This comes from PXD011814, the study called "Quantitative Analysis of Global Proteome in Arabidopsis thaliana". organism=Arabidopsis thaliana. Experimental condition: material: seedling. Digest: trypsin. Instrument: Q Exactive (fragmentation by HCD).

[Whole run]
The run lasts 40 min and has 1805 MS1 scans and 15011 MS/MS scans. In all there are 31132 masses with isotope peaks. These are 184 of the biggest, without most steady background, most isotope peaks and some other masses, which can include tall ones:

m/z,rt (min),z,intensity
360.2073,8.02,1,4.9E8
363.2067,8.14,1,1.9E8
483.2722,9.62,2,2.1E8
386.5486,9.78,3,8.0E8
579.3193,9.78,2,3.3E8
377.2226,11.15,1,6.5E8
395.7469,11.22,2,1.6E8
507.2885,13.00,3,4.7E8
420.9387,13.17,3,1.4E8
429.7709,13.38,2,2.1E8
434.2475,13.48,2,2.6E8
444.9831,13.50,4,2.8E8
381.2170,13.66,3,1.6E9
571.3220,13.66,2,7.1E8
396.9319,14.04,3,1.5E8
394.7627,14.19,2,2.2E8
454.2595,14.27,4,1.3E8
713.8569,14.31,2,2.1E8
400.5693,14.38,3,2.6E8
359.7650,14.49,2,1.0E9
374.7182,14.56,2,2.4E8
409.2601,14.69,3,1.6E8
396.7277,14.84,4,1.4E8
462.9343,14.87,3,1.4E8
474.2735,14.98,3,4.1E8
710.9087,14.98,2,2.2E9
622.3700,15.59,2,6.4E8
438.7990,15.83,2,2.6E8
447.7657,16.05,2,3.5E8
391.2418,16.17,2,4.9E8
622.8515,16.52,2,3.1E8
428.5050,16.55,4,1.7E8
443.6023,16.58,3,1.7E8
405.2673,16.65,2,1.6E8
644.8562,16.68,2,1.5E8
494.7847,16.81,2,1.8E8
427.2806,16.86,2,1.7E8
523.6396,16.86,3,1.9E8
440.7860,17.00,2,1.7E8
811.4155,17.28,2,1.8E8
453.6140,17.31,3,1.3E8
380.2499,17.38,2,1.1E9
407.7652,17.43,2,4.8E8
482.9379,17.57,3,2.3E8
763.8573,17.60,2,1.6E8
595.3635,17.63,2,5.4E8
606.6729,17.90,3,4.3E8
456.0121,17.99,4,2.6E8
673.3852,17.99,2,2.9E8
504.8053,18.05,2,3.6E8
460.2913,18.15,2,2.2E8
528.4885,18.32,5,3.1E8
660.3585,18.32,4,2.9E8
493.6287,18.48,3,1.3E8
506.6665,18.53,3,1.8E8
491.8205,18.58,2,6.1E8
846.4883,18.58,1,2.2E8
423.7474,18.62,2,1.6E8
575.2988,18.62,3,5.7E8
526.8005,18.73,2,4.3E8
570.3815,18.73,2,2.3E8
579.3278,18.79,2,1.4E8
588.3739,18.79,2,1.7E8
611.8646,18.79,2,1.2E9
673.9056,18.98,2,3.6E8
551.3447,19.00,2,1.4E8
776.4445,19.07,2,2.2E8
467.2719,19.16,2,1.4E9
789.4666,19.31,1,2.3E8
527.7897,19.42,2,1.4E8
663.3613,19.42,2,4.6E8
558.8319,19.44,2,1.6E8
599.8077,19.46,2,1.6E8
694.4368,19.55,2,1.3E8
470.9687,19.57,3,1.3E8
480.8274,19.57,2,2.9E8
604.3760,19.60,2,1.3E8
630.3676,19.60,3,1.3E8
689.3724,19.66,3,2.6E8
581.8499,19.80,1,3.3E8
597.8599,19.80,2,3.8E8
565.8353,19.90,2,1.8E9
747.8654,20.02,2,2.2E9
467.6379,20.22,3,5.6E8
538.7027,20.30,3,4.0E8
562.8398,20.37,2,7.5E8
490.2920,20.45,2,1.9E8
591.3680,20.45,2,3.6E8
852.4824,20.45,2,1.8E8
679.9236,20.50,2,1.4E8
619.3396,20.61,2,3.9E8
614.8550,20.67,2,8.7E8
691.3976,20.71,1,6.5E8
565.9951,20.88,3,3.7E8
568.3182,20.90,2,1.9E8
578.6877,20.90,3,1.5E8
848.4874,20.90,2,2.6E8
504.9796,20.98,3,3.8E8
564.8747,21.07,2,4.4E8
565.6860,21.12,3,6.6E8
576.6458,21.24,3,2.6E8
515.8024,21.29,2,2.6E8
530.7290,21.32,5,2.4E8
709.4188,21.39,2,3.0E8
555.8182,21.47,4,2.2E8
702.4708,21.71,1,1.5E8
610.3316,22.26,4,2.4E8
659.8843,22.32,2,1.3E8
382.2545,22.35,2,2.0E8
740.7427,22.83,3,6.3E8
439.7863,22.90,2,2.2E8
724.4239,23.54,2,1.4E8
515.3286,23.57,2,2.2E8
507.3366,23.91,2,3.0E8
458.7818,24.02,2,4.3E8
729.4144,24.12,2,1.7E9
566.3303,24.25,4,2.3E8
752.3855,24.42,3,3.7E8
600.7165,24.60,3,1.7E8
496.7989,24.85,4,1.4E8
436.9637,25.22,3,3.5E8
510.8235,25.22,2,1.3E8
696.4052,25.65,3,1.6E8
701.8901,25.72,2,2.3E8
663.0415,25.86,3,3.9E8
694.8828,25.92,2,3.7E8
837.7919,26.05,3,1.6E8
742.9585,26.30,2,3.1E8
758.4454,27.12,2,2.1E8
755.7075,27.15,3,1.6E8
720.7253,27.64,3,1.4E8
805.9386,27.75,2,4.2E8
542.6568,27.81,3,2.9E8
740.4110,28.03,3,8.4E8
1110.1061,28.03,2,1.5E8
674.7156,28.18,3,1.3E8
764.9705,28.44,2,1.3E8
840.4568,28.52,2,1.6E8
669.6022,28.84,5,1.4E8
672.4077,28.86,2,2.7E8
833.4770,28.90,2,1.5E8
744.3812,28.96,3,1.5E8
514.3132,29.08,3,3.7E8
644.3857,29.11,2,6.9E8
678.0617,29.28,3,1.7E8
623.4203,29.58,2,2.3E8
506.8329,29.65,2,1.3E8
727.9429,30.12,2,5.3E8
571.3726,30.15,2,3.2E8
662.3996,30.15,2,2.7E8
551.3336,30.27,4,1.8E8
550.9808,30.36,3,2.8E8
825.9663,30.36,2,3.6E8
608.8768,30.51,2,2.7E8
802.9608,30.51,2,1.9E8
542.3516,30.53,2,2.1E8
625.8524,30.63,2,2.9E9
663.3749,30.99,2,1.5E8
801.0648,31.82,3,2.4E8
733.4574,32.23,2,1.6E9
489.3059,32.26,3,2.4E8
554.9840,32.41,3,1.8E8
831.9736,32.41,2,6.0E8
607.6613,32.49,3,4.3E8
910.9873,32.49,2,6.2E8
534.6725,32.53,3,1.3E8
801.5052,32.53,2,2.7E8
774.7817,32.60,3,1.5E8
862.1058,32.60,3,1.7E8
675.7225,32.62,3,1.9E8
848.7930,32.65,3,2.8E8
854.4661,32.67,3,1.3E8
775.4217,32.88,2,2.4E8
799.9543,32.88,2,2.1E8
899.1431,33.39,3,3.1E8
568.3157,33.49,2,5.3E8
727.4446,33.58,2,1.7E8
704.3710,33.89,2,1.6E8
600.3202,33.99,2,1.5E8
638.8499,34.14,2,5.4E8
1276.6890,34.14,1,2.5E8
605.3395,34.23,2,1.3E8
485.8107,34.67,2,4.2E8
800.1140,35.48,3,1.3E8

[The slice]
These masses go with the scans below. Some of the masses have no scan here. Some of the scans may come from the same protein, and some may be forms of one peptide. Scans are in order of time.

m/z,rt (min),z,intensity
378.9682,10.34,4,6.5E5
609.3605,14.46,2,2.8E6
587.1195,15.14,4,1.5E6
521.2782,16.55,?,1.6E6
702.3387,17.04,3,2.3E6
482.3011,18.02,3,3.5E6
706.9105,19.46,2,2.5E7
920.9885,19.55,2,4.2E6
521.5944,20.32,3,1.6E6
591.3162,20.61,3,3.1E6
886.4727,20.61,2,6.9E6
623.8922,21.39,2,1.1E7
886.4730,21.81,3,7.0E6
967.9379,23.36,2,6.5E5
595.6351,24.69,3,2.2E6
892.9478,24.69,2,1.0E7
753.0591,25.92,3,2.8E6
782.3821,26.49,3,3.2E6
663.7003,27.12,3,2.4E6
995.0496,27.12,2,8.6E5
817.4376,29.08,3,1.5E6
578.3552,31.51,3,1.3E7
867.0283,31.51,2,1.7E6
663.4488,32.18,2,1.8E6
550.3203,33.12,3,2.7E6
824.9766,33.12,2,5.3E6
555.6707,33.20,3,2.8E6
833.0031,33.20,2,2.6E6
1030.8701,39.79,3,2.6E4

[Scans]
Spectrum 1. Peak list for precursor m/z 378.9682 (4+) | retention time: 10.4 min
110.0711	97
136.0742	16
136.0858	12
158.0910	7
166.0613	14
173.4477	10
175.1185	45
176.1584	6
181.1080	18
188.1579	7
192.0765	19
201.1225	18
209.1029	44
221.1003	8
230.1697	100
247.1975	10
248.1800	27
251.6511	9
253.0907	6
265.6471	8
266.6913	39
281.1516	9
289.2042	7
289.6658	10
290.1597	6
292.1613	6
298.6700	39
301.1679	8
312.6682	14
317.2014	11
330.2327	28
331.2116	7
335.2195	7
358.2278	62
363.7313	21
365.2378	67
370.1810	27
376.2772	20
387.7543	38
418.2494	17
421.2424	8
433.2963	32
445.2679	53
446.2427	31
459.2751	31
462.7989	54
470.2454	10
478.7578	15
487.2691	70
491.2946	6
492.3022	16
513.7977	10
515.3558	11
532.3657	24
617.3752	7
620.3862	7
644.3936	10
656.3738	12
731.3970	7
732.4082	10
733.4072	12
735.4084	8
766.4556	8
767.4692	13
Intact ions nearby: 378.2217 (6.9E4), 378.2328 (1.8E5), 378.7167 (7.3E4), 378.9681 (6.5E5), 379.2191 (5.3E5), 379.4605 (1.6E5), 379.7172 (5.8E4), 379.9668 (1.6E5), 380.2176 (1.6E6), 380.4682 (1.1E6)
Ions assigned: 175.1185 (y1), 266.6913 (y2^2), 331.2116 (y3^2), 387.7543 (y4^2), 445.2679 (y5^2), 513.7977 (y6^2), 358.2278 (b1), 487.2691 (b2), 312.6682 (b3^2), 370.1810 (b4^2), 158.0910 (y1-17), 644.3936 (y3-17), 470.2454 (b2-17), 330.2327 (a1), 459.2751 (a2), 253.0907 (HD internal), 110.0711 (imm(H)), 230.1697 (tag ion)
Interpretation: (tmt)-QEHDLEK(tmt)R, probability 0.99

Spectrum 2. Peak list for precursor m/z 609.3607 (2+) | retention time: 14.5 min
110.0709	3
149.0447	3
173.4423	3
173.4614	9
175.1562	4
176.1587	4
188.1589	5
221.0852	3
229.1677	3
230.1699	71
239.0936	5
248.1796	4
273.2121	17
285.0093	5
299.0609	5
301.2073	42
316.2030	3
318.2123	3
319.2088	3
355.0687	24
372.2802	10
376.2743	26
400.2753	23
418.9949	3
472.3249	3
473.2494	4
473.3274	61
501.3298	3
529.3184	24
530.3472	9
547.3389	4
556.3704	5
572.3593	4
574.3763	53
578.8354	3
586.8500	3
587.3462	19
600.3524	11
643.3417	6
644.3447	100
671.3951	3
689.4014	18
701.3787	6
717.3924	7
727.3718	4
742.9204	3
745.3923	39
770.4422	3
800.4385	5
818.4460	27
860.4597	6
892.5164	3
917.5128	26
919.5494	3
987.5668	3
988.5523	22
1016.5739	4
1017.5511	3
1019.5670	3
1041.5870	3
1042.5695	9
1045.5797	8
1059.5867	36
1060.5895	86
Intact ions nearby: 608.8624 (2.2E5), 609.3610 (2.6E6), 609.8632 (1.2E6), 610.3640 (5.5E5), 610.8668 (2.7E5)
Ions assigned: 376.2743 (y1), 473.3274 (y2), 574.3763 (y3), 689.4014 (y4), 818.4460 (y5), 917.5128 (y6), 301.2073 (b1), 400.2753 (b2), 529.3184 (b3), 644.3447 (b4), 745.3923 (b5), 556.3704 (y3-18), 671.3951 (y4-18), 800.4385 (y5-18), 273.2121 (a1), 372.2802 (a2), 717.3924 (a5), 600.3524 (parent-18^2), 230.1699 (tag ion)
Interpretation: (tmt)-AVEDTPK(tmt), probability 0.99

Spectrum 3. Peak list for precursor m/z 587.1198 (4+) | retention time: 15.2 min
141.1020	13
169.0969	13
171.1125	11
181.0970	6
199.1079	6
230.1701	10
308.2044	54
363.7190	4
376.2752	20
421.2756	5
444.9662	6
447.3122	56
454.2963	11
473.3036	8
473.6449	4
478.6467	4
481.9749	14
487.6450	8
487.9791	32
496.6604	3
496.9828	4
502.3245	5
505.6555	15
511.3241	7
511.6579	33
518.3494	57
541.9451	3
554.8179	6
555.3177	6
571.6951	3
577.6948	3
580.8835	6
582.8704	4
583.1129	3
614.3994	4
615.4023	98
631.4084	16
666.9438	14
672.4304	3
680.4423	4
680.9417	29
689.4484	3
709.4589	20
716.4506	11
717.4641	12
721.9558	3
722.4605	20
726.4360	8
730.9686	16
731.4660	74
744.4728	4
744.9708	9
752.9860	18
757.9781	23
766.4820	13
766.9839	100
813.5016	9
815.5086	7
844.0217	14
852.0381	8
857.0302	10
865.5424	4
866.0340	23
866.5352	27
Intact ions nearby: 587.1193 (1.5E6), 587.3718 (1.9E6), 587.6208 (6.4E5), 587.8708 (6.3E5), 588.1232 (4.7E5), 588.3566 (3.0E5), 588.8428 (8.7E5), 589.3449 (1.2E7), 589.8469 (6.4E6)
Ions assigned: 376.2752 (y1), 447.3122 (y2), 518.3494 (y3), 615.4023 (y4), 308.2044 (y4^2), 716.4506 (y5), 813.5016 (y6), 580.8835 (b4^2), 631.4084 (b5^2), 421.2756 (b5^3), 680.9417 (b6^2), 454.2963 (b6^3), 731.4660 (b7^2), 487.9791 (b7^3), 766.9839 (b8^2), 511.6579 (b8^3), 815.5086 (b9^2), 866.0340 (b10^2), 577.6948 (b10^3), 866.5352 (y7-18), 672.4304 (b6-17^2), 722.4605 (b7-18^2), 757.9781 (b8-18^2), 857.0302 (b10-18^2), 141.1020 (AP-28 internal), 169.0969 (AP internal), 171.1125 (PT-28 internal), 181.0970 (PT-18 internal), 199.1079 (PT internal), 230.1701 (tag ion)
Interpretation: (tmt)-K(tmt)K(tmt)SETVTAPTPAAK(tmt), probability 0.99

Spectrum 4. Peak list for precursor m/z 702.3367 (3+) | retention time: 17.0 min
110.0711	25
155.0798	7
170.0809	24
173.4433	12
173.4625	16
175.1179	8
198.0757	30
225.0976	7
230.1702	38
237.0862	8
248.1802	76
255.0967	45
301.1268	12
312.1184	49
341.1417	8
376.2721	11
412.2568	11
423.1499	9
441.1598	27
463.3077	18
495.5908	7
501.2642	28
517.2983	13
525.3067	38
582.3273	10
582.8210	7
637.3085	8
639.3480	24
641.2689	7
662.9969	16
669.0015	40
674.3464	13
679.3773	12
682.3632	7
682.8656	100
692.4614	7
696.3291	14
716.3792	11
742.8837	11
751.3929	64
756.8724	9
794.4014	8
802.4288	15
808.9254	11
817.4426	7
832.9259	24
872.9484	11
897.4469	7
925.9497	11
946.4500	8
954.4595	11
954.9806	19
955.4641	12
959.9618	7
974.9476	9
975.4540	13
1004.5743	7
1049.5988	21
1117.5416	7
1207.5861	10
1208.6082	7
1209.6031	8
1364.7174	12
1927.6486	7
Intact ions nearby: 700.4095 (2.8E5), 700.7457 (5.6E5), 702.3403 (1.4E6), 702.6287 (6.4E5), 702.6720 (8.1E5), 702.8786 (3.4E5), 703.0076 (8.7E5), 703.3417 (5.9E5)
Ions assigned: none
Interpretation: none found

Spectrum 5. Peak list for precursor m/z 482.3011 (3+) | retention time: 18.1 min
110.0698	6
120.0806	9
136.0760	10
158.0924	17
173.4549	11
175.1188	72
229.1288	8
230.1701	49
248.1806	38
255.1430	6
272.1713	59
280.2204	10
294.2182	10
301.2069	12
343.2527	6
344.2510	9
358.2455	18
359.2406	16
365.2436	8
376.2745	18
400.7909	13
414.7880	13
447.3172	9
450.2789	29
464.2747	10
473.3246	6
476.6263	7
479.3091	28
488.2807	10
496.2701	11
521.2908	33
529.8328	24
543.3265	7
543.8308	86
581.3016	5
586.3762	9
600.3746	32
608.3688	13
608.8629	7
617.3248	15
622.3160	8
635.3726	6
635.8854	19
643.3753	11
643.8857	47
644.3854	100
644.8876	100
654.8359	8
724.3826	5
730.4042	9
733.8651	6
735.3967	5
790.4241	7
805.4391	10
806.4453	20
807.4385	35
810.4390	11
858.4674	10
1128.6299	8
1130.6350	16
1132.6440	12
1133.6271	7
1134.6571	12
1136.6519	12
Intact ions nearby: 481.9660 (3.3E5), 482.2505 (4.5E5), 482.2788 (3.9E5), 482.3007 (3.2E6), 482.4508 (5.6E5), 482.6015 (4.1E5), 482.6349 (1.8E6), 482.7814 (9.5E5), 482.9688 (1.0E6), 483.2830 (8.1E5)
Ions assigned: 175.1188 (y1), 359.2406 (y3), 488.2807 (y4), 617.3248 (y5), 730.4042 (y6), 858.4674 (y7), 294.2182 (b1^2), 358.2455 (b2^2), 414.7880 (b3^2), 479.3091 (b4^2), 543.8308 (b5^2), 600.3746 (b6^2), 635.8854 (b7^2), 158.0924 (y1-17), 229.1288 (y2-17), 476.6263 (parent-17^3), 230.1701 (tag ion)
Interpretation: (tmt)-K(tmt)QIEELAR, probability 0.99

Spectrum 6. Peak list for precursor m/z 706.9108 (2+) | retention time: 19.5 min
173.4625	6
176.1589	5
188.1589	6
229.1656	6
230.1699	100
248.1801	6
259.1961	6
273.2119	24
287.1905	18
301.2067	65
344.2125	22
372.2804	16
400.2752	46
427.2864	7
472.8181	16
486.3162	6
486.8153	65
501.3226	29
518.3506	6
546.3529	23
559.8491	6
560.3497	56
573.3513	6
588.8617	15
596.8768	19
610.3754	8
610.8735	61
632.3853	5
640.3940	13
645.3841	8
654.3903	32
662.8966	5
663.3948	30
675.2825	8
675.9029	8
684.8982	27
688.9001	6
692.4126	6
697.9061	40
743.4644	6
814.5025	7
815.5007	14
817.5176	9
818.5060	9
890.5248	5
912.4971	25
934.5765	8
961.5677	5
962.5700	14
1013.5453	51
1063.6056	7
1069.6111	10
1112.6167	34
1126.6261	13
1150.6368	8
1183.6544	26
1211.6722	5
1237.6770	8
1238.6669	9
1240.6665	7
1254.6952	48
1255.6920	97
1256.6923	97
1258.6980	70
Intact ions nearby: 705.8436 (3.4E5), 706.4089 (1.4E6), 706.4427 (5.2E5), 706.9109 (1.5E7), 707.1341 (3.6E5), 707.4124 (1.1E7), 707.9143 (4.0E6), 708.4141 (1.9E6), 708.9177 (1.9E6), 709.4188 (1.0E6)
Ions assigned: none
Interpretation: unidentified

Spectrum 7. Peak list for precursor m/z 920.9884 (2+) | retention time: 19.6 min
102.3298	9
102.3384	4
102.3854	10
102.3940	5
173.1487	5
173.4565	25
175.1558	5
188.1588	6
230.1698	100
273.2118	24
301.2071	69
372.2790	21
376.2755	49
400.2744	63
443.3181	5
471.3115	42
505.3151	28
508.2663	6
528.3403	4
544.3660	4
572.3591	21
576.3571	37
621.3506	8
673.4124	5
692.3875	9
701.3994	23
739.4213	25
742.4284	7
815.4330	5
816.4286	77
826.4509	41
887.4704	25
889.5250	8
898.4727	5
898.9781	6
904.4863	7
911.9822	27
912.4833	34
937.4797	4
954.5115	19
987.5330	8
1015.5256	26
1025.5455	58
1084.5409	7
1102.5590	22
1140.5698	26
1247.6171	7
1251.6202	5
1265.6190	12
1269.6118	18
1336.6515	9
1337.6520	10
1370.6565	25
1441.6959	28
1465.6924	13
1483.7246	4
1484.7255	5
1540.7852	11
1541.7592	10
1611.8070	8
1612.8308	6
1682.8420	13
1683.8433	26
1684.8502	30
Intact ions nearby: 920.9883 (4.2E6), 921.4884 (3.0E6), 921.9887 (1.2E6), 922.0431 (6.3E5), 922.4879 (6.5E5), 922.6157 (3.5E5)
Ions assigned: 376.2755 (y1), 505.3151 (y2), 576.3571 (y3), 739.4213 (y4), 826.4509 (y5), 954.5115 (y6), 1025.5455 (y7), 1140.5698 (y8), 1269.6118 (y9), 1370.6565 (y10), 1441.6959 (y11), 301.2071 (b1), 400.2744 (b2), 471.3115 (b3), 572.3591 (b4), 701.3994 (b5), 816.4286 (b6), 887.4704 (b7), 1015.5256 (b8), 1102.5590 (b9), 1265.6190 (b10), 1336.6515 (b11), 1465.6924 (b12), 937.4797 (y6-17), 1084.5409 (b9-18), 1247.6171 (b10-18), 273.2118 (a1), 372.2790 (a2), 443.3181 (a3), 544.3660 (a4), 987.5330 (a8), 911.9822 (parent-18^2), 912.4833 (parent-17^2), 230.1698 (tag ion), 1337.6520 (b11 iso1)
Interpretation: (tmt)-AVATEDAQSYAEK(tmt), probability 0.99

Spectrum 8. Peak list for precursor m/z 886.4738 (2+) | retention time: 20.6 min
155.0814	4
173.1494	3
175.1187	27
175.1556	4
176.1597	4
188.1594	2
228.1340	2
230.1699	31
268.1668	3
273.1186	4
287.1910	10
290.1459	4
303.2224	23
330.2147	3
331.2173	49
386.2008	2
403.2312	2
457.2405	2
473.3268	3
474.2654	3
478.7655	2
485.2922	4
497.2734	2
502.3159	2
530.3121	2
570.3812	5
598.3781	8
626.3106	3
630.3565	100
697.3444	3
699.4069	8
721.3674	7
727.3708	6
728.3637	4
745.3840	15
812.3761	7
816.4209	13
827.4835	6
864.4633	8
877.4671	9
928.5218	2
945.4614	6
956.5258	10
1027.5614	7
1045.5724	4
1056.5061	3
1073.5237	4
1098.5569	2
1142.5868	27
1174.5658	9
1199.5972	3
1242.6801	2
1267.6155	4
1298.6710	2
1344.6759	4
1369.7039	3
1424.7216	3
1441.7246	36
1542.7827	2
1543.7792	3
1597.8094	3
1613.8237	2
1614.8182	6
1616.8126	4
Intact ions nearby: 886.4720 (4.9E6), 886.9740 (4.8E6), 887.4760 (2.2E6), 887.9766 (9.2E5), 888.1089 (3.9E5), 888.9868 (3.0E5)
Ions assigned: 175.1187 (y1), 290.1459 (y2), 403.2312 (y3), 474.2654 (y4), 630.3565 (y6), 745.3840 (y7), 816.4209 (y8), 945.4614 (y9), 1073.5237 (y10), 1174.5658 (y11), 1344.6759 (y13), 1441.7246 (y14), 721.3674 (y14^2), 331.2173 (b1), 485.2922 (b3), 598.3781 (b4), 827.4835 (b6), 956.5258 (b7), 1027.5614 (b8), 1142.5868 (b9), 1199.5972 (b10), 1298.6710 (b11), 1369.7039 (b12), 273.1186 (y2-17), 386.2008 (y3-17), 457.2405 (y4-17), 727.3708 (y7-18), 728.3637 (y7-17), 1056.5061 (y10-17), 303.2224 (a1), 570.3812 (a4), 877.4671 (parent-18^2), 155.0814 (PG internal), 228.1340 (GVA internal), 268.1668 (PGL internal), 497.2734 (PGLTQ internal), 626.3106 (PGLTQE internal), 230.1699 (tag ion)
Interpretation: (tmt)-TPGLTQEAN(deam)GVAIDR, probability 0.99

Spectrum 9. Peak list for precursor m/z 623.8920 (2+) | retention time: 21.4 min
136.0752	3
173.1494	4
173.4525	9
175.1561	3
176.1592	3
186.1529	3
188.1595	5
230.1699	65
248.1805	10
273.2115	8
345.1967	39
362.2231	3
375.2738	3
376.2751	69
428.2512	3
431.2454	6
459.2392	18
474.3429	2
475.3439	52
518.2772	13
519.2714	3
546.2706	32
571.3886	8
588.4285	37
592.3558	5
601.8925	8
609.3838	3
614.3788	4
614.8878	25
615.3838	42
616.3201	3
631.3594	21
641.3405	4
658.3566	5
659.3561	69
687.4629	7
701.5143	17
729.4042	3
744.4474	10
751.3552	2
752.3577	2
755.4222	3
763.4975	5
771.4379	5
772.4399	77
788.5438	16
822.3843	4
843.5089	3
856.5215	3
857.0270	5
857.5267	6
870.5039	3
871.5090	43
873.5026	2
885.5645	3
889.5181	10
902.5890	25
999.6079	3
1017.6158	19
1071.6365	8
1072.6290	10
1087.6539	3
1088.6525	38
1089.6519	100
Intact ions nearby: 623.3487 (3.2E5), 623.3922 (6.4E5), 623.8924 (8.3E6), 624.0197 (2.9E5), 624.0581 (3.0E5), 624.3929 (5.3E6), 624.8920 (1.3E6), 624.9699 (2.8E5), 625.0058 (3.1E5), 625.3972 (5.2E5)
Ions assigned: 376.2751 (y1), 475.3439 (y2), 588.4285 (y3), 701.5143 (y4), 788.5438 (y5), 902.5890 (y6), 345.1967 (b1), 459.2392 (b2), 546.2706 (b3), 659.3561 (b4), 772.4399 (b5), 871.5090 (b6), 885.5645 (y6-17), 641.3405 (b4-18), 431.2454 (a2), 518.2772 (a3), 631.3594 (a4), 744.4474 (a5), 843.5089 (a6), 614.8878 (parent-18^2), 615.3838 (parent-17^2), 428.2512 (NSLI internal), 230.1699 (tag ion)
Interpretation: (tmt)-DNSLIVK(tmt), probability 0.95

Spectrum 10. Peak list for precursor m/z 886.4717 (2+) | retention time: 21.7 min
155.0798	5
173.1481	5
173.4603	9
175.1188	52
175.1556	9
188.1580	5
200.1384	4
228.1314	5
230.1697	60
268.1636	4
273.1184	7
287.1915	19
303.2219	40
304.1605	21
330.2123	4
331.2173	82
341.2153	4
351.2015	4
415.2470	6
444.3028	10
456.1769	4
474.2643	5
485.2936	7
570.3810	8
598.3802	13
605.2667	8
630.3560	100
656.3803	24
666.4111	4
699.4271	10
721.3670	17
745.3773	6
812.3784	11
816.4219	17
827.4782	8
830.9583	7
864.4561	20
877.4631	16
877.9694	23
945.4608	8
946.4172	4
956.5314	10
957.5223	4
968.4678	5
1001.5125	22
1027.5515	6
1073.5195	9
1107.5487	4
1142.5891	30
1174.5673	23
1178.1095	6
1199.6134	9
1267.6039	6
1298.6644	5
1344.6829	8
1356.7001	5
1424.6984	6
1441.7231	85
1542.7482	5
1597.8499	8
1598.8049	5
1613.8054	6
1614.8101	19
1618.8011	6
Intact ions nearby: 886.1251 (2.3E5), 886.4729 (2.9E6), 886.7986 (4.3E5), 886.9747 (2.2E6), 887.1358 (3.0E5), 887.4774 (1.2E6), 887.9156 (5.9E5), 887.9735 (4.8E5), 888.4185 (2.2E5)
Same precursor as scan 8. Shared peaks include scan 8's y7, y8, y9, y10, y11, y13, y14 and y14^2.
Ions assigned: 175.1188 (y1), 474.2643 (y4), 630.3560 (y6), 745.3773 (y7), 816.4219 (y8), 945.4608 (y9), 1073.5195 (y10), 1174.5673 (y11), 1344.6829 (y13), 1441.7231 (y14), 721.3670 (y14^2), 331.2173 (b1), 485.2936 (b3), 598.3802 (b4), 699.4271 (b5), 827.4782 (b6), 956.5314 (b7), 1027.5515 (b8), 1142.5891 (b9), 1199.6134 (b10), 1298.6644 (b11), 1597.8499 (b14), 273.1184 (y2-17), 1424.6984 (y14-17), 303.2219 (a1), 570.3810 (a4), 877.4631 (parent-18^2), 877.9694 (parent-17^2), 155.0798 (PG internal), 268.1636 (PGL internal), 341.2153 (GVAI internal), 230.1697 (tag ion)
Interpretation: (tmt)-TPGLTQEAN(deam)GVAIDR, probability 0.99

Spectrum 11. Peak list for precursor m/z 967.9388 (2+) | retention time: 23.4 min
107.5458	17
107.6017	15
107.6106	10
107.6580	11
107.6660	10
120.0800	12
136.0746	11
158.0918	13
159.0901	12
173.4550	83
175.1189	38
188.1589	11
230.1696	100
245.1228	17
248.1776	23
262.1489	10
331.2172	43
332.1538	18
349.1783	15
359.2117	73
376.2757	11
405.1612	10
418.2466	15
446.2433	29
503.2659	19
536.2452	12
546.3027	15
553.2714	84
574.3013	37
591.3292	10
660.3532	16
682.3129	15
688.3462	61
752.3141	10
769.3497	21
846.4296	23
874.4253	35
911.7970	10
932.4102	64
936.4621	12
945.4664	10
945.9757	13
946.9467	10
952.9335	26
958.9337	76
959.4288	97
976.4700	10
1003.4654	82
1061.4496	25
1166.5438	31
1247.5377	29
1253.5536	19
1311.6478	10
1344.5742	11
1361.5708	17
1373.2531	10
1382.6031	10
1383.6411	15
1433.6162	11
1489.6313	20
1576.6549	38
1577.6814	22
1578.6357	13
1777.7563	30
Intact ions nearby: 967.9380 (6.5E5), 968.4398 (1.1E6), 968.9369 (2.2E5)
Ions assigned: 175.1189 (y1), 262.1489 (y2), 349.1783 (y3), 553.2714 (y5), 682.3129 (y6), 769.3497 (y7), 932.4102 (y8), 1061.4496 (y9), 1247.5377 (y10), 1361.5708 (y11), 1489.6313 (y13), 1576.6549 (y14), 359.2117 (b1), 446.2433 (b2), 503.2659 (b3), 574.3013 (b4), 688.3462 (b5), 874.4253 (b6), 1003.4654 (b7), 1253.5536 (b9), 1382.6031 (b10), 158.0918 (y1-17), 245.1228 (y2-17), 332.1538 (y3-17), 536.2452 (y5-17), 752.3141 (y7-17), 331.2172 (a1), 418.2466 (a2), 546.3027 (a4), 660.3532 (a5), 846.4296 (a6), 958.9337 (parent-18^2), 959.4288 (parent-17^2), 120.0800 (imm(F)), 136.0746 (imm(Y)), 159.0901 (imm(W)), 230.1696 (tag ion)
Interpretation: (tmt)-ESGANWEYSEGFSSR, probability 0.99

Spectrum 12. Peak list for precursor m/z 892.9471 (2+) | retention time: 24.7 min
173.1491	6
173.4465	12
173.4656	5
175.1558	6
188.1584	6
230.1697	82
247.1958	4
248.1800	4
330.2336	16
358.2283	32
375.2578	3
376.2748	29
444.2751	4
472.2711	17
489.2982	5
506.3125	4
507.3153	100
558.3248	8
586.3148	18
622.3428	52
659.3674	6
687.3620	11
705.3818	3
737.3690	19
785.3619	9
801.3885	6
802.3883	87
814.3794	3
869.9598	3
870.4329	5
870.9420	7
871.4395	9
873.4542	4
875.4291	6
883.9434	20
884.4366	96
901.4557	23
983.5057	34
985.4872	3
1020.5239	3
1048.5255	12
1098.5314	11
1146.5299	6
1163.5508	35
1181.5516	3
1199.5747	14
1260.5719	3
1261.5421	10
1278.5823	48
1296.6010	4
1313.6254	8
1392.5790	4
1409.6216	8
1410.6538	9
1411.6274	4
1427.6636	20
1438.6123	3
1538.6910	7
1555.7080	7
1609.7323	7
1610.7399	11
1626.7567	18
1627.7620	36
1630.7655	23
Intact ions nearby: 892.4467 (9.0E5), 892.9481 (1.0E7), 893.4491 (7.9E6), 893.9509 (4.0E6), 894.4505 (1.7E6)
Ions assigned: 376.2748 (y1), 507.3153 (y2), 622.3428 (y3), 737.3690 (y4), 884.4366 (y5), 983.5057 (y6), 1098.5314 (y7), 1199.5747 (y8), 1313.6254 (y9), 1427.6636 (y10), 358.2283 (b1), 472.2711 (b2), 586.3148 (b3), 687.3620 (b4), 802.3883 (b5), 901.4557 (b6), 1048.5255 (b7), 1163.5508 (b8), 1278.5823 (b9), 1409.6216 (b10), 1296.6010 (y9-17), 785.3619 (b5-17), 1146.5299 (b8-17), 1260.5719 (b9-18), 1261.5421 (b9-17), 330.2336 (a1), 444.2751 (a2), 558.3248 (a3), 659.3674 (a4), 1020.5239 (a7), 883.9434 (parent-18^2), 230.1697 (tag ion)
Interpretation: (tmt)-QNNTDVFDDMK(tmt), probability 0.99

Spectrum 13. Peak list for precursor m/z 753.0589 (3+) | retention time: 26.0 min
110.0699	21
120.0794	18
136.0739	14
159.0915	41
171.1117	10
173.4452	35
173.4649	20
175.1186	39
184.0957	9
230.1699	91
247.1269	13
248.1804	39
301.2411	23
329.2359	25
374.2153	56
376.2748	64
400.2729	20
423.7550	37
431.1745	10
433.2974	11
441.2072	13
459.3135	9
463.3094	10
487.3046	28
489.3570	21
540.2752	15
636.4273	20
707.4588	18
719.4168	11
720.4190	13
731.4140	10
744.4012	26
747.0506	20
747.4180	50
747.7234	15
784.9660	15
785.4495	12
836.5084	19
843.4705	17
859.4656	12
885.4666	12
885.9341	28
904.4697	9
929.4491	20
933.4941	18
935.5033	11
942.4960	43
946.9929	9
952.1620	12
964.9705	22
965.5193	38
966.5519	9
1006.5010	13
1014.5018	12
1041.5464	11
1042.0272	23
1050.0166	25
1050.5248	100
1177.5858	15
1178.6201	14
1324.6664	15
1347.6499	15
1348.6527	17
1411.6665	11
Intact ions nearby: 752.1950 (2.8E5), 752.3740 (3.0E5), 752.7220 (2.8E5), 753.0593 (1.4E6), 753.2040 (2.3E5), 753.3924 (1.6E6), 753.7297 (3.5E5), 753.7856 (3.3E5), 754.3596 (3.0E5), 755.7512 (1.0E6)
Ions assigned: 175.1186 (y1), 374.2153 (y3), 423.7550 (y5^2), 1177.5858 (y8), 1324.6664 (y9), 885.9341 (y12^2), 929.4491 (y13^2), 964.9705 (y14^2), 329.2359 (b1), 400.2729 (b2), 487.3046 (b3), 747.4180 (b5), 933.4941 (b6), 1411.6665 (b10), 942.4960 (b12^2), 1006.5010 (b13^2), 1042.0272 (b14^2), 301.2411 (a1), 459.3135 (a3), 747.0506 (parent-18^3), 120.0794 (imm(F)), 136.0739 (imm(Y)), 159.0915 (imm(W)), 230.1699 (tag ion)
Interpretation: (tmt)-VASPYWFSEDK(tmt)DQAR, probability 0.99

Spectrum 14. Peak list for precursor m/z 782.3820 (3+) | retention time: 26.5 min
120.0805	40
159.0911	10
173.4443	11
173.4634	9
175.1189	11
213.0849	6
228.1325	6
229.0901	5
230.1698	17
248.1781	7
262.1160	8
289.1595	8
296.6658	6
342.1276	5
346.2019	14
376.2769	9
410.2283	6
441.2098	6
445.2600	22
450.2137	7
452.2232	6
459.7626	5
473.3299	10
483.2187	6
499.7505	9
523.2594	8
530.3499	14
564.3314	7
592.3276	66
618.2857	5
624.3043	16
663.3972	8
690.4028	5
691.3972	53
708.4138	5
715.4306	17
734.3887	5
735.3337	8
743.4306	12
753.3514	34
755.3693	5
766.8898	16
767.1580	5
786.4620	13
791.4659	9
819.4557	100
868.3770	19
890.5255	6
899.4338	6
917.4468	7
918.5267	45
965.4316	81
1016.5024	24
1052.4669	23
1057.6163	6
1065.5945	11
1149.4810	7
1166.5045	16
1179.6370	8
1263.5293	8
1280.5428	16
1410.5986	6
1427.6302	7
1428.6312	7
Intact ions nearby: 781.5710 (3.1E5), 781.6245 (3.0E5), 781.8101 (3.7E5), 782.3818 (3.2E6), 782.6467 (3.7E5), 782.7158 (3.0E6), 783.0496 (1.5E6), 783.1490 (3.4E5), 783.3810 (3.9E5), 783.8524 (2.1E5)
Ions assigned: 175.1189 (y1), 289.1595 (y2), 452.2232 (y3), 523.2594 (y4), 624.3043 (y5), 753.3514 (y6), 868.3770 (y7), 965.4316 (y8), 483.2187 (y8^2), 1052.4669 (y9), 1166.5045 (y10), 1280.5428 (y11), 1427.6302 (y12), 445.2600 (b2), 592.3276 (b3), 691.3972 (b4), 819.4557 (b5), 918.5267 (b6), 1065.5945 (b7), 1179.6370 (b8), 735.3337 (y6-18), 1149.4810 (y10-17), 1263.5293 (y11-17), 1410.5986 (y12-17), 564.3314 (a3), 663.3972 (a4), 890.5255 (a6), 213.0849 (PD internal), 228.1325 (VQ internal), 262.1160 (FN internal), 342.1276 (PDE internal), 120.0805 (imm(F)), 230.1698 (tag ion), 1428.6312 (y12 iso1)
Interpretation: (tmt)-SQFVQVFNNSPDETAYNR, probability 0.99

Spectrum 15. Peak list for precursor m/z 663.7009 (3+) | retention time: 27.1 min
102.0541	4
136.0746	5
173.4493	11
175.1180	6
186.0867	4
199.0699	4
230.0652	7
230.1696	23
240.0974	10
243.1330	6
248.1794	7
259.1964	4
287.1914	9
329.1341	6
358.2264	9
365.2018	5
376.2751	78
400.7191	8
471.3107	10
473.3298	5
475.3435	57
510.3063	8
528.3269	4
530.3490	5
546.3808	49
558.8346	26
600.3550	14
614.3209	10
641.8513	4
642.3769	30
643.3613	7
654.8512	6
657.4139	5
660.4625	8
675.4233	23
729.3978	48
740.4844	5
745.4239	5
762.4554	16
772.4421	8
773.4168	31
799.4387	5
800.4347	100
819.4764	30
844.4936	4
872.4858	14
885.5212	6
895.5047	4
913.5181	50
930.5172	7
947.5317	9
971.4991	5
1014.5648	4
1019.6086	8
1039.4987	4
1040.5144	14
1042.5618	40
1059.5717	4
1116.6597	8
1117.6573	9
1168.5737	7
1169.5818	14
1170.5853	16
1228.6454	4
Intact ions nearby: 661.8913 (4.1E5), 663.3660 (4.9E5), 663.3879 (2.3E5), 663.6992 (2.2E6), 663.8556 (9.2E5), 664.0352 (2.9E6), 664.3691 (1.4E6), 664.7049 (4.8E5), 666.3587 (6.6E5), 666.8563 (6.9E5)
Ions assigned: 376.2751 (y1), 475.3435 (y2), 546.3808 (y3), 675.4233 (y4), 762.4554 (y5), 819.4764 (y6), 947.5317 (y7), 358.2264 (b1), 471.3107 (b2), 600.3550 (b3), 729.3978 (b4), 800.4347 (b5), 913.5181 (b6), 1042.5618 (b7), 657.4139 (y4-18), 745.4239 (y5-17), 930.5172 (y7-17), 895.5047 (b6-18), 772.4421 (a5), 885.5212 (a6), 1014.5648 (a7), 186.0867 (QG internal), 243.1330 (IE internal), 102.0541 (imm(E)), 230.1696 (tag ion)
Interpretation: (tmt)-QIEEALEQGSEAVK(tmt), probability 0.99

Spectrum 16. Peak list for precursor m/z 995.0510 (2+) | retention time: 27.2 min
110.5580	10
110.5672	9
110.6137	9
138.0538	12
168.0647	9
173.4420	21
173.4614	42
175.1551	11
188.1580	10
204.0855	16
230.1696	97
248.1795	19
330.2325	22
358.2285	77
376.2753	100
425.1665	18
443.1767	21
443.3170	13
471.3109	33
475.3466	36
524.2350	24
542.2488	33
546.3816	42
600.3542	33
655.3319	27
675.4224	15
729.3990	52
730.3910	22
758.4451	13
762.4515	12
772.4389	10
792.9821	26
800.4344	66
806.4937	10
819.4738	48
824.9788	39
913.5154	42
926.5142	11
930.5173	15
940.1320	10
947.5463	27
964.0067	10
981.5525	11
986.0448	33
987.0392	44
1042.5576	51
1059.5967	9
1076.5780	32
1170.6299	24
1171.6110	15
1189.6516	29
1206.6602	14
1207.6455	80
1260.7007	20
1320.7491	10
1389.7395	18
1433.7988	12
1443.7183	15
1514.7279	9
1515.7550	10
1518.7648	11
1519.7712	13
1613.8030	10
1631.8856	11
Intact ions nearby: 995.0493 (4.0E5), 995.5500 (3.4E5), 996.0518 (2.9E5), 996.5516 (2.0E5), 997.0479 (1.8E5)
Same neutral mass as scan 15, at another charge and at about the same time. Shared peaks include scan 15's b7, y1, y2, y3, y4, y5, y6 and y7.
Ions assigned: 376.2753 (y1), 475.3466 (y2), 546.3816 (y3), 675.4224 (y4), 762.4515 (y5), 819.4738 (y6), 947.5463 (y7), 1076.5780 (y8), 1189.6516 (y9), 1260.7007 (y10), 1389.7395 (y11), 1518.7648 (y12), 1631.8856 (y13), 358.2285 (b1), 471.3109 (b2), 600.3542 (b3), 729.3990 (b4), 800.4344 (b5), 913.5154 (b6), 1042.5576 (b7), 1170.6299 (b8), 1443.7183 (b11), 1514.7279 (b12), 1613.8030 (b13), 930.5173 (y7-17), 330.2325 (a1), 443.3170 (a2), 772.4389 (a5), 986.0448 (parent-18^2), 230.1696 (tag ion), 1519.7712 (y12 iso1)
Interpretation: (tmt)-QIEEALEQGSEAVK(tmt), probability 0.99

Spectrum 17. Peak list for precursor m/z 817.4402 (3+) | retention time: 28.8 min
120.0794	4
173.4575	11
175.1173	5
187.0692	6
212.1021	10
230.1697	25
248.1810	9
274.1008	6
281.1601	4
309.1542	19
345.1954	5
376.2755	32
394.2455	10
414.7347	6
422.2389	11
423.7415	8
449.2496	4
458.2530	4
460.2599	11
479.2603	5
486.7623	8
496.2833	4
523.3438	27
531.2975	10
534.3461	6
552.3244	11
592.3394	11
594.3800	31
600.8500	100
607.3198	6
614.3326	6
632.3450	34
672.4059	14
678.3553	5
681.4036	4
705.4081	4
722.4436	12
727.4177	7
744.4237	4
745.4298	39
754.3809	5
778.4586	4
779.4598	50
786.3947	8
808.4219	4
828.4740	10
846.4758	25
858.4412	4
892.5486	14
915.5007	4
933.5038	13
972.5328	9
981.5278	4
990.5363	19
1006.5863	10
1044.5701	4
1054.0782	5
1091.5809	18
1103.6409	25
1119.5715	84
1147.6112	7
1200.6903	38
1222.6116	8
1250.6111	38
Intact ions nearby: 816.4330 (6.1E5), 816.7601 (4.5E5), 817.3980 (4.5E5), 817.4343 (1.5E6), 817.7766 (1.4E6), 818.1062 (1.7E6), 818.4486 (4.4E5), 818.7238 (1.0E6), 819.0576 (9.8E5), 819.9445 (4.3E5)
Ions assigned: 376.2755 (y1), 523.3438 (y2), 594.3800 (y3), 722.4436 (y4), 779.4598 (y5), 892.5486 (y6), 1006.5863 (y7), 1103.6409 (y8), 552.3244 (y8^2), 1200.6903 (y9), 600.8500 (y9^2), 460.2599 (b2), 531.2975 (b3), 632.3450 (b4), 745.4298 (b5), 846.4758 (b6), 933.5038 (b7), 990.5363 (b8), 1119.5715 (b9), 1250.6111 (b10), 705.4081 (y4-17), 592.3394 (y9-17^2), 614.3326 (b4-18), 727.4177 (b5-18), 915.5007 (b7-18), 1091.5809 (a9), 1222.6116 (a10), 187.0692 (GE internal), 212.1021 (PN internal), 274.1008 (SGE internal), 309.1542 (PPN internal), 422.2389 (PPNL internal), 479.2603 (PPNLG internal), 607.3198 (PPNLGQ internal), 120.0794 (imm(F)), 230.1697 (tag ion)
Interpretation: (tmt)-TEATITSGEMPPNLGQAFK(tmt), probability 0.99

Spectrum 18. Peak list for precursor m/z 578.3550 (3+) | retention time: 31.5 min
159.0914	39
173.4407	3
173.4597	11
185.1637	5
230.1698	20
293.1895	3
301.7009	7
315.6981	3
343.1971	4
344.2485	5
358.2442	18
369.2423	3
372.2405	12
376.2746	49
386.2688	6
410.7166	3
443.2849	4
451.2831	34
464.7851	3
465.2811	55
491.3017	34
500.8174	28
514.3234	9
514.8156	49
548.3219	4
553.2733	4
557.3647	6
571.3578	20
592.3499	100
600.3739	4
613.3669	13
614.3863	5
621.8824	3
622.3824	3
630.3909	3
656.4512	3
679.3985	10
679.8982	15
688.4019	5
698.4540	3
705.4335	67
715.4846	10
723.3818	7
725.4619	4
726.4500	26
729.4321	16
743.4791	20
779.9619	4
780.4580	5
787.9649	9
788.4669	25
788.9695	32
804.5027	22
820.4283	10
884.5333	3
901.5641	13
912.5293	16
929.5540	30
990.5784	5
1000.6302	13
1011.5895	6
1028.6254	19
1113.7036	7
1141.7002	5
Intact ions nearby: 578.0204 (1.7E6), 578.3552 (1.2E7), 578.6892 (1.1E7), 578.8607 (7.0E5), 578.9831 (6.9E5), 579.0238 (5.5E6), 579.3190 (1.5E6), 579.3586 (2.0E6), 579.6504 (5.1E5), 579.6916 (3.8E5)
Ions assigned: 376.2746 (y1), 491.3017 (y2), 592.3499 (y3), 705.4335 (y4), 804.5027 (y5), 990.5784 (y6), 386.2688 (b1), 630.3909 (b3), 315.6981 (b3^2), 743.4791 (b4), 372.2405 (b4^2), 929.5540 (b5), 465.2811 (b5^2), 1028.6254 (b6), 514.8156 (b6^2), 1141.7002 (b7), 571.3578 (b7^2), 621.8824 (b8^2), 679.3985 (b9^2), 688.4019 (y4-17), 613.3669 (b3-17), 725.4619 (b4-18), 726.4500 (b4-17), 912.5293 (b5-17), 1011.5895 (b6-17), 715.4846 (a4), 901.5641 (a5), 1000.6302 (a6), 159.0914 (imm(W)), 230.1698 (tag ion), 622.3824 (b8^2 iso1), 679.8982 (b9^2 iso1)
Interpretation: (tmt)-RPFLWVITDK(tmt), probability 0.99

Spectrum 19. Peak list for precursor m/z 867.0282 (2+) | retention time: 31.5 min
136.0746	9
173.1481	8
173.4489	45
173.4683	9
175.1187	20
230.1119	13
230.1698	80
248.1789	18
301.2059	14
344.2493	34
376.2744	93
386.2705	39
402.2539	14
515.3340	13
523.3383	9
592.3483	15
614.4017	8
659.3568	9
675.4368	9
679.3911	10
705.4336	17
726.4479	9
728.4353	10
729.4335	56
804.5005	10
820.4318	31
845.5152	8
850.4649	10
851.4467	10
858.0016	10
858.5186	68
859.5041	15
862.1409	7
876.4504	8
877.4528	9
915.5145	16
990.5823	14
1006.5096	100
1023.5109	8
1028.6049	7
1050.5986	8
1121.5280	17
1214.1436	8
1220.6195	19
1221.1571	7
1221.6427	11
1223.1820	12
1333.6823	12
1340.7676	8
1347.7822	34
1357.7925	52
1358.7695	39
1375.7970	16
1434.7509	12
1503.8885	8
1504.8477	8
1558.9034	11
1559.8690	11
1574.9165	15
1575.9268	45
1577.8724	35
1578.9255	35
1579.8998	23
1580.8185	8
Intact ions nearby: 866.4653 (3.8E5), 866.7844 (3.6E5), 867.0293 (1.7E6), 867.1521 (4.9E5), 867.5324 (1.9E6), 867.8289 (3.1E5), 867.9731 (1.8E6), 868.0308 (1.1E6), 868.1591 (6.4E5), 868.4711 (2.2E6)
Same neutral mass as scan 18, at another charge and at about the same time. Recurring here: scan 18's b1, b9^2, y1, y3, y4, y5 and y6.
Ions assigned: 376.2744 (y1), 592.3483 (y3), 705.4336 (y4), 804.5005 (y5), 990.5823 (y6), 1347.7822 (y9), 386.2705 (b1), 679.3911 (b9^2), 726.4479 (b4-17), 858.5186 (parent-17^2), 230.1698 (tag ion)
Interpretation: (tmt)-RPFLWVITDK(tmt), probability 0.99

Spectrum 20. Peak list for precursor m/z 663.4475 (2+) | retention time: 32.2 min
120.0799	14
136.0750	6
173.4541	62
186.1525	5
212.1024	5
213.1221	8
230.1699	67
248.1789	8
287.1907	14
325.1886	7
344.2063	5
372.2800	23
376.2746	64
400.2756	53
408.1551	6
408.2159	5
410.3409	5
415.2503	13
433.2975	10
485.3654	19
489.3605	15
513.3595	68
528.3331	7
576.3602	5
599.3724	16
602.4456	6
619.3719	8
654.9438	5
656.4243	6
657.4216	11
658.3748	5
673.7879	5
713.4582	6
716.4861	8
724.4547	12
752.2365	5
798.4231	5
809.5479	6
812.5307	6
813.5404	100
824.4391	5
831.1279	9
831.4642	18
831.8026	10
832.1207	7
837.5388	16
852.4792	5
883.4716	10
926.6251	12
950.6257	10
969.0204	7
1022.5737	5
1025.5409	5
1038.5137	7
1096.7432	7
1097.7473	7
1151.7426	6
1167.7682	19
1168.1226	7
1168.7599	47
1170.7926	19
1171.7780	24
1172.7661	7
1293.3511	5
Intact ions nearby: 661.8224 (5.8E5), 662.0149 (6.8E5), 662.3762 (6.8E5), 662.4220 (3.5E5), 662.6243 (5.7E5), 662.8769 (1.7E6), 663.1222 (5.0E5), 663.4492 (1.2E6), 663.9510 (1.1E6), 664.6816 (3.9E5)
Ions assigned: 376.2746 (y1), 489.3605 (y2), 602.4456 (y3), 716.4861 (y4), 813.5404 (y5), 926.6251 (y6), 287.1907 (b1), 400.2756 (b2), 513.3595 (b3), 724.4547 (b5), 837.5388 (b6), 950.6257 (b7), 372.2800 (a2), 485.3654 (a3), 809.5479 (a6), 654.9438 (parent-17^2), 212.1024 (PN internal), 325.1886 (LPN internal), 230.1699 (tag ion)
Interpretation: (tmt)-GLLPNLLK(tmt), probability 0.99

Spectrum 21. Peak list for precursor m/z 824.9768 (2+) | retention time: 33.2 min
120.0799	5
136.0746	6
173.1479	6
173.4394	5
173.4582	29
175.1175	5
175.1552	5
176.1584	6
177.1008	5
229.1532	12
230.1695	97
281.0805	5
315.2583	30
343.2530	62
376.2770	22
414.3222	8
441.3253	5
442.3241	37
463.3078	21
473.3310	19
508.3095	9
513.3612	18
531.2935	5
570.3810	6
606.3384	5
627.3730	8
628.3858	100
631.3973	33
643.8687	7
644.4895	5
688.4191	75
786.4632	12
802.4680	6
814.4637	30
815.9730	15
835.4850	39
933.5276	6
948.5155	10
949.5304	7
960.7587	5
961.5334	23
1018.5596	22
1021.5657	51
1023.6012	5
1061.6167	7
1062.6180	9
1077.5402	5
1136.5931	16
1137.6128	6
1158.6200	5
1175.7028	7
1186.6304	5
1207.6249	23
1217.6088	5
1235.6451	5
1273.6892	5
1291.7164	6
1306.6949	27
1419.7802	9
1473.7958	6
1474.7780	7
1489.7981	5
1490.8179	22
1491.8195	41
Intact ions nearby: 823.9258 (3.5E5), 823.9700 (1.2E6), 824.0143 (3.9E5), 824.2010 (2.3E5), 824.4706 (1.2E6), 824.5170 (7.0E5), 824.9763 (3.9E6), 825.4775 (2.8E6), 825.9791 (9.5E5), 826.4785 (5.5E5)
Ions assigned: 376.2770 (y1), 463.3078 (y2), 631.3973 (y4), 688.4191 (y5), 835.4850 (y6), 1021.5657 (y7), 1136.5931 (y8), 1207.6249 (y9), 1306.6949 (y10), 343.2530 (b1), 442.3241 (b2), 513.3612 (b3), 628.3858 (b4), 814.4637 (b5), 961.5334 (b6), 1018.5596 (b7), 1186.6304 (b9), 1273.6892 (b10), 315.2583 (a1), 414.3222 (a2), 815.9730 (parent-18^2), 120.0799 (imm(F)), 230.1695 (tag ion)
Interpretation: (tmt)-IVADWFGPASK(tmt), probability 0.99

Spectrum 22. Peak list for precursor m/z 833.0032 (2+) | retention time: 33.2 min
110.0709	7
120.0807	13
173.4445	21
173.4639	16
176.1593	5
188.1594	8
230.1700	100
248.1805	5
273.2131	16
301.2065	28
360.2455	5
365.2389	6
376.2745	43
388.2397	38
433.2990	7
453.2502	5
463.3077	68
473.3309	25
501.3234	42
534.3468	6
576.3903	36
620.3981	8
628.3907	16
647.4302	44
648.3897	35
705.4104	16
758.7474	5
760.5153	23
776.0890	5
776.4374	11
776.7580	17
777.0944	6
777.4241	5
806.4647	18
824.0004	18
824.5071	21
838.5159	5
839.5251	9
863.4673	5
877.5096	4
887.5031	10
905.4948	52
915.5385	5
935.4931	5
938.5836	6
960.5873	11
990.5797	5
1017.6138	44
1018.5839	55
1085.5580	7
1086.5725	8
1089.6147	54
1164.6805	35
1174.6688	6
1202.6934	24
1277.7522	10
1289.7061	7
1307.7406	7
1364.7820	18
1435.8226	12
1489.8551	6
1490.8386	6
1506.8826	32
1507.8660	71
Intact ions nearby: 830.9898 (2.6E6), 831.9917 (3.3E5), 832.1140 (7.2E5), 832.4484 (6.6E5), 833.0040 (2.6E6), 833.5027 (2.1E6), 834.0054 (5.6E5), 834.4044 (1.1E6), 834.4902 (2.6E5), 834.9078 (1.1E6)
Ions assigned: 376.2745 (y1), 463.3077 (y2), 576.3903 (y3), 647.4302 (y4), 760.5153 (y5), 960.5873 (y7), 1017.6138 (y8), 1164.6805 (y9), 1277.7522 (y10), 1364.7820 (y11), 301.2065 (b1), 388.2397 (b2), 501.3234 (b3), 648.3897 (b4), 705.4104 (b5), 905.4948 (b7), 1018.5839 (b8), 1089.6147 (b9), 1202.6934 (b10), 273.2131 (a1), 360.2455 (a2), 473.3309 (a3), 620.3981 (a4), 990.5797 (a8), 824.0004 (parent-18^2), 120.0807 (imm(F)), 230.1700 (tag ion), 824.5071 (parent-18^2 iso1)
Interpretation: (tmt)-ASLFGEALAISK(tmt), probability 0.99

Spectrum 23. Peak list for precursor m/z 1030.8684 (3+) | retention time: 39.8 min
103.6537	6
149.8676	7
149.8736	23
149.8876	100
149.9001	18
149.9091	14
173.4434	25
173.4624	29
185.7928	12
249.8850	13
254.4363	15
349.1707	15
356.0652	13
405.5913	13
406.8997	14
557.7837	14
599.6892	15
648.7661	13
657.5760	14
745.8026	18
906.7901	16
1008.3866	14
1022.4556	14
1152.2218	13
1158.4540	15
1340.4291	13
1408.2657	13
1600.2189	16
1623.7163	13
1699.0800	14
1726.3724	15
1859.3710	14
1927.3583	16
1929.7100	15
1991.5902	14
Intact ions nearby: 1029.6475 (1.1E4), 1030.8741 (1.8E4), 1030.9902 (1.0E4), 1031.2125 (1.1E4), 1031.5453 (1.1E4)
Ions assigned: none
Interpretation: no reliable match

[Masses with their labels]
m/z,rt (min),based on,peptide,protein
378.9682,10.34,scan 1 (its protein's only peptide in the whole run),(tmt)-QEHDLEK(tmt)R,ATG8F (rests on one peptide)
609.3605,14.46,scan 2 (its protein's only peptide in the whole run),(tmt)-AVEDTPK(tmt),EIF4E1 (rests on one peptide)
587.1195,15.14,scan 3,(tmt)-K(tmt)K(tmt)SETVTAPTPAAK(tmt),G-patch domain-containing protein (Q9FNN4)
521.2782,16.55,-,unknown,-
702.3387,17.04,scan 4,unknown,-
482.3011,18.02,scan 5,(tmt)-K(tmt)QIEELAR,hypothetical protein (A0A7G2DNP8) (or a close relative)
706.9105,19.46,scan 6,unknown,-
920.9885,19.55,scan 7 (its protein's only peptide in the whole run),(tmt)-AVATEDAQSYAEK(tmt),RABA2A (rests on one peptide)
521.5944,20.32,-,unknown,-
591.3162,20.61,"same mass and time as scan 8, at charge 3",(tmt)-TPGLTQEAN(deam)GVAIDR,BCA5
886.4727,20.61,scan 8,(tmt)-TPGLTQEAN(deam)GVAIDR,BCA5
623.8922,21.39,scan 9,(tmt)-DNSLIVK(tmt),G-patch domain-containing protein (Q9FNN4)
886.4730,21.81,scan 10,(tmt)-TPGLTQEAN(deam)GVAIDR,BCA5
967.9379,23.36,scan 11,(tmt)-ESGANWEYSEGFSSR,At4g36390
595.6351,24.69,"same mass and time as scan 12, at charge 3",(tmt)-QNNTDVFDDMK(tmt),BCA5
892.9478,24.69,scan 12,(tmt)-QNNTDVFDDMK(tmt),BCA5
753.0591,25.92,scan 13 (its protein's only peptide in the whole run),(tmt)-VASPYWFSEDK(tmt)DQAR,isocitrate dehydrogenase (NADP(+)) (A0A7G2E0U0) (rests on one peptide)
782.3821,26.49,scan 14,(tmt)-SQFVQVFNNSPDETAYNR,hypothetical protein (A0A7G2DNP8)
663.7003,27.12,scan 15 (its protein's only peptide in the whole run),(tmt)-QIEEALEQGSEAVK(tmt),CRS2B (rests on one peptide)
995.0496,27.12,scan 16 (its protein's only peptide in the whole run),(tmt)-QIEEALEQGSEAVK(tmt),CRS2B (rests on one peptide)
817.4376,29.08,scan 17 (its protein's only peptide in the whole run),(tmt)-TEATITSGEMPPNLGQAFK(tmt),PKP2 (rests on one peptide)
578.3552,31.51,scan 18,(tmt)-RPFLWVITDK(tmt),hypothetical protein (A0A7G2DNP8) (or a close relative)
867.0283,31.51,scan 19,(tmt)-RPFLWVITDK(tmt),hypothetical protein (A0A7G2DNP8) (or a close relative)
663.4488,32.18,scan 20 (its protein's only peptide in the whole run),(tmt)-GLLPNLLK(tmt),APC2 (or a close relative) (rests on one peptide)
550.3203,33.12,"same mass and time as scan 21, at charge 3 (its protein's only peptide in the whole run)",(tmt)-IVADWFGPASK(tmt),MGD1 (rests on one peptide)
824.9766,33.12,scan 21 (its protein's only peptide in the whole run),(tmt)-IVADWFGPASK(tmt),MGD1 (rests on one peptide)
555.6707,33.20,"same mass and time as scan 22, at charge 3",(tmt)-ASLFGEALAISK(tmt),At4g36390
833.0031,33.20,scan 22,(tmt)-ASLFGEALAISK(tmt),At4g36390
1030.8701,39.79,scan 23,unknown,-

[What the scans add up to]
- Scans 3 and 9: 2 peptides of G-patch domain-containing protein (Q9FNN4). These scans cover residues 156-169 and 385-391 of its 471 residues.
- Scans 5, 14, 18 and 19: 3 peptides of hypothetical protein (AT9943_LOCUS409, A0A7G2DNP8). These scans cover residues 277-284, 291-300 and 953-970 of its 1128 residues. 2 of the peptides could also come from a close relative.
- Scans 8, 10 and 12: 2 peptides of Beta carbonic anhydrase 5, chloroplastic (BCA5, Q94CE3). These scans cover residues 61-86 of its 301 residues.
- Scans 11 and 22: 2 peptides of CDK5RAP1-like protein (At4g36390, Q8H0V1). These scans cover residues 353-367 and 610-621 of its 640 residues.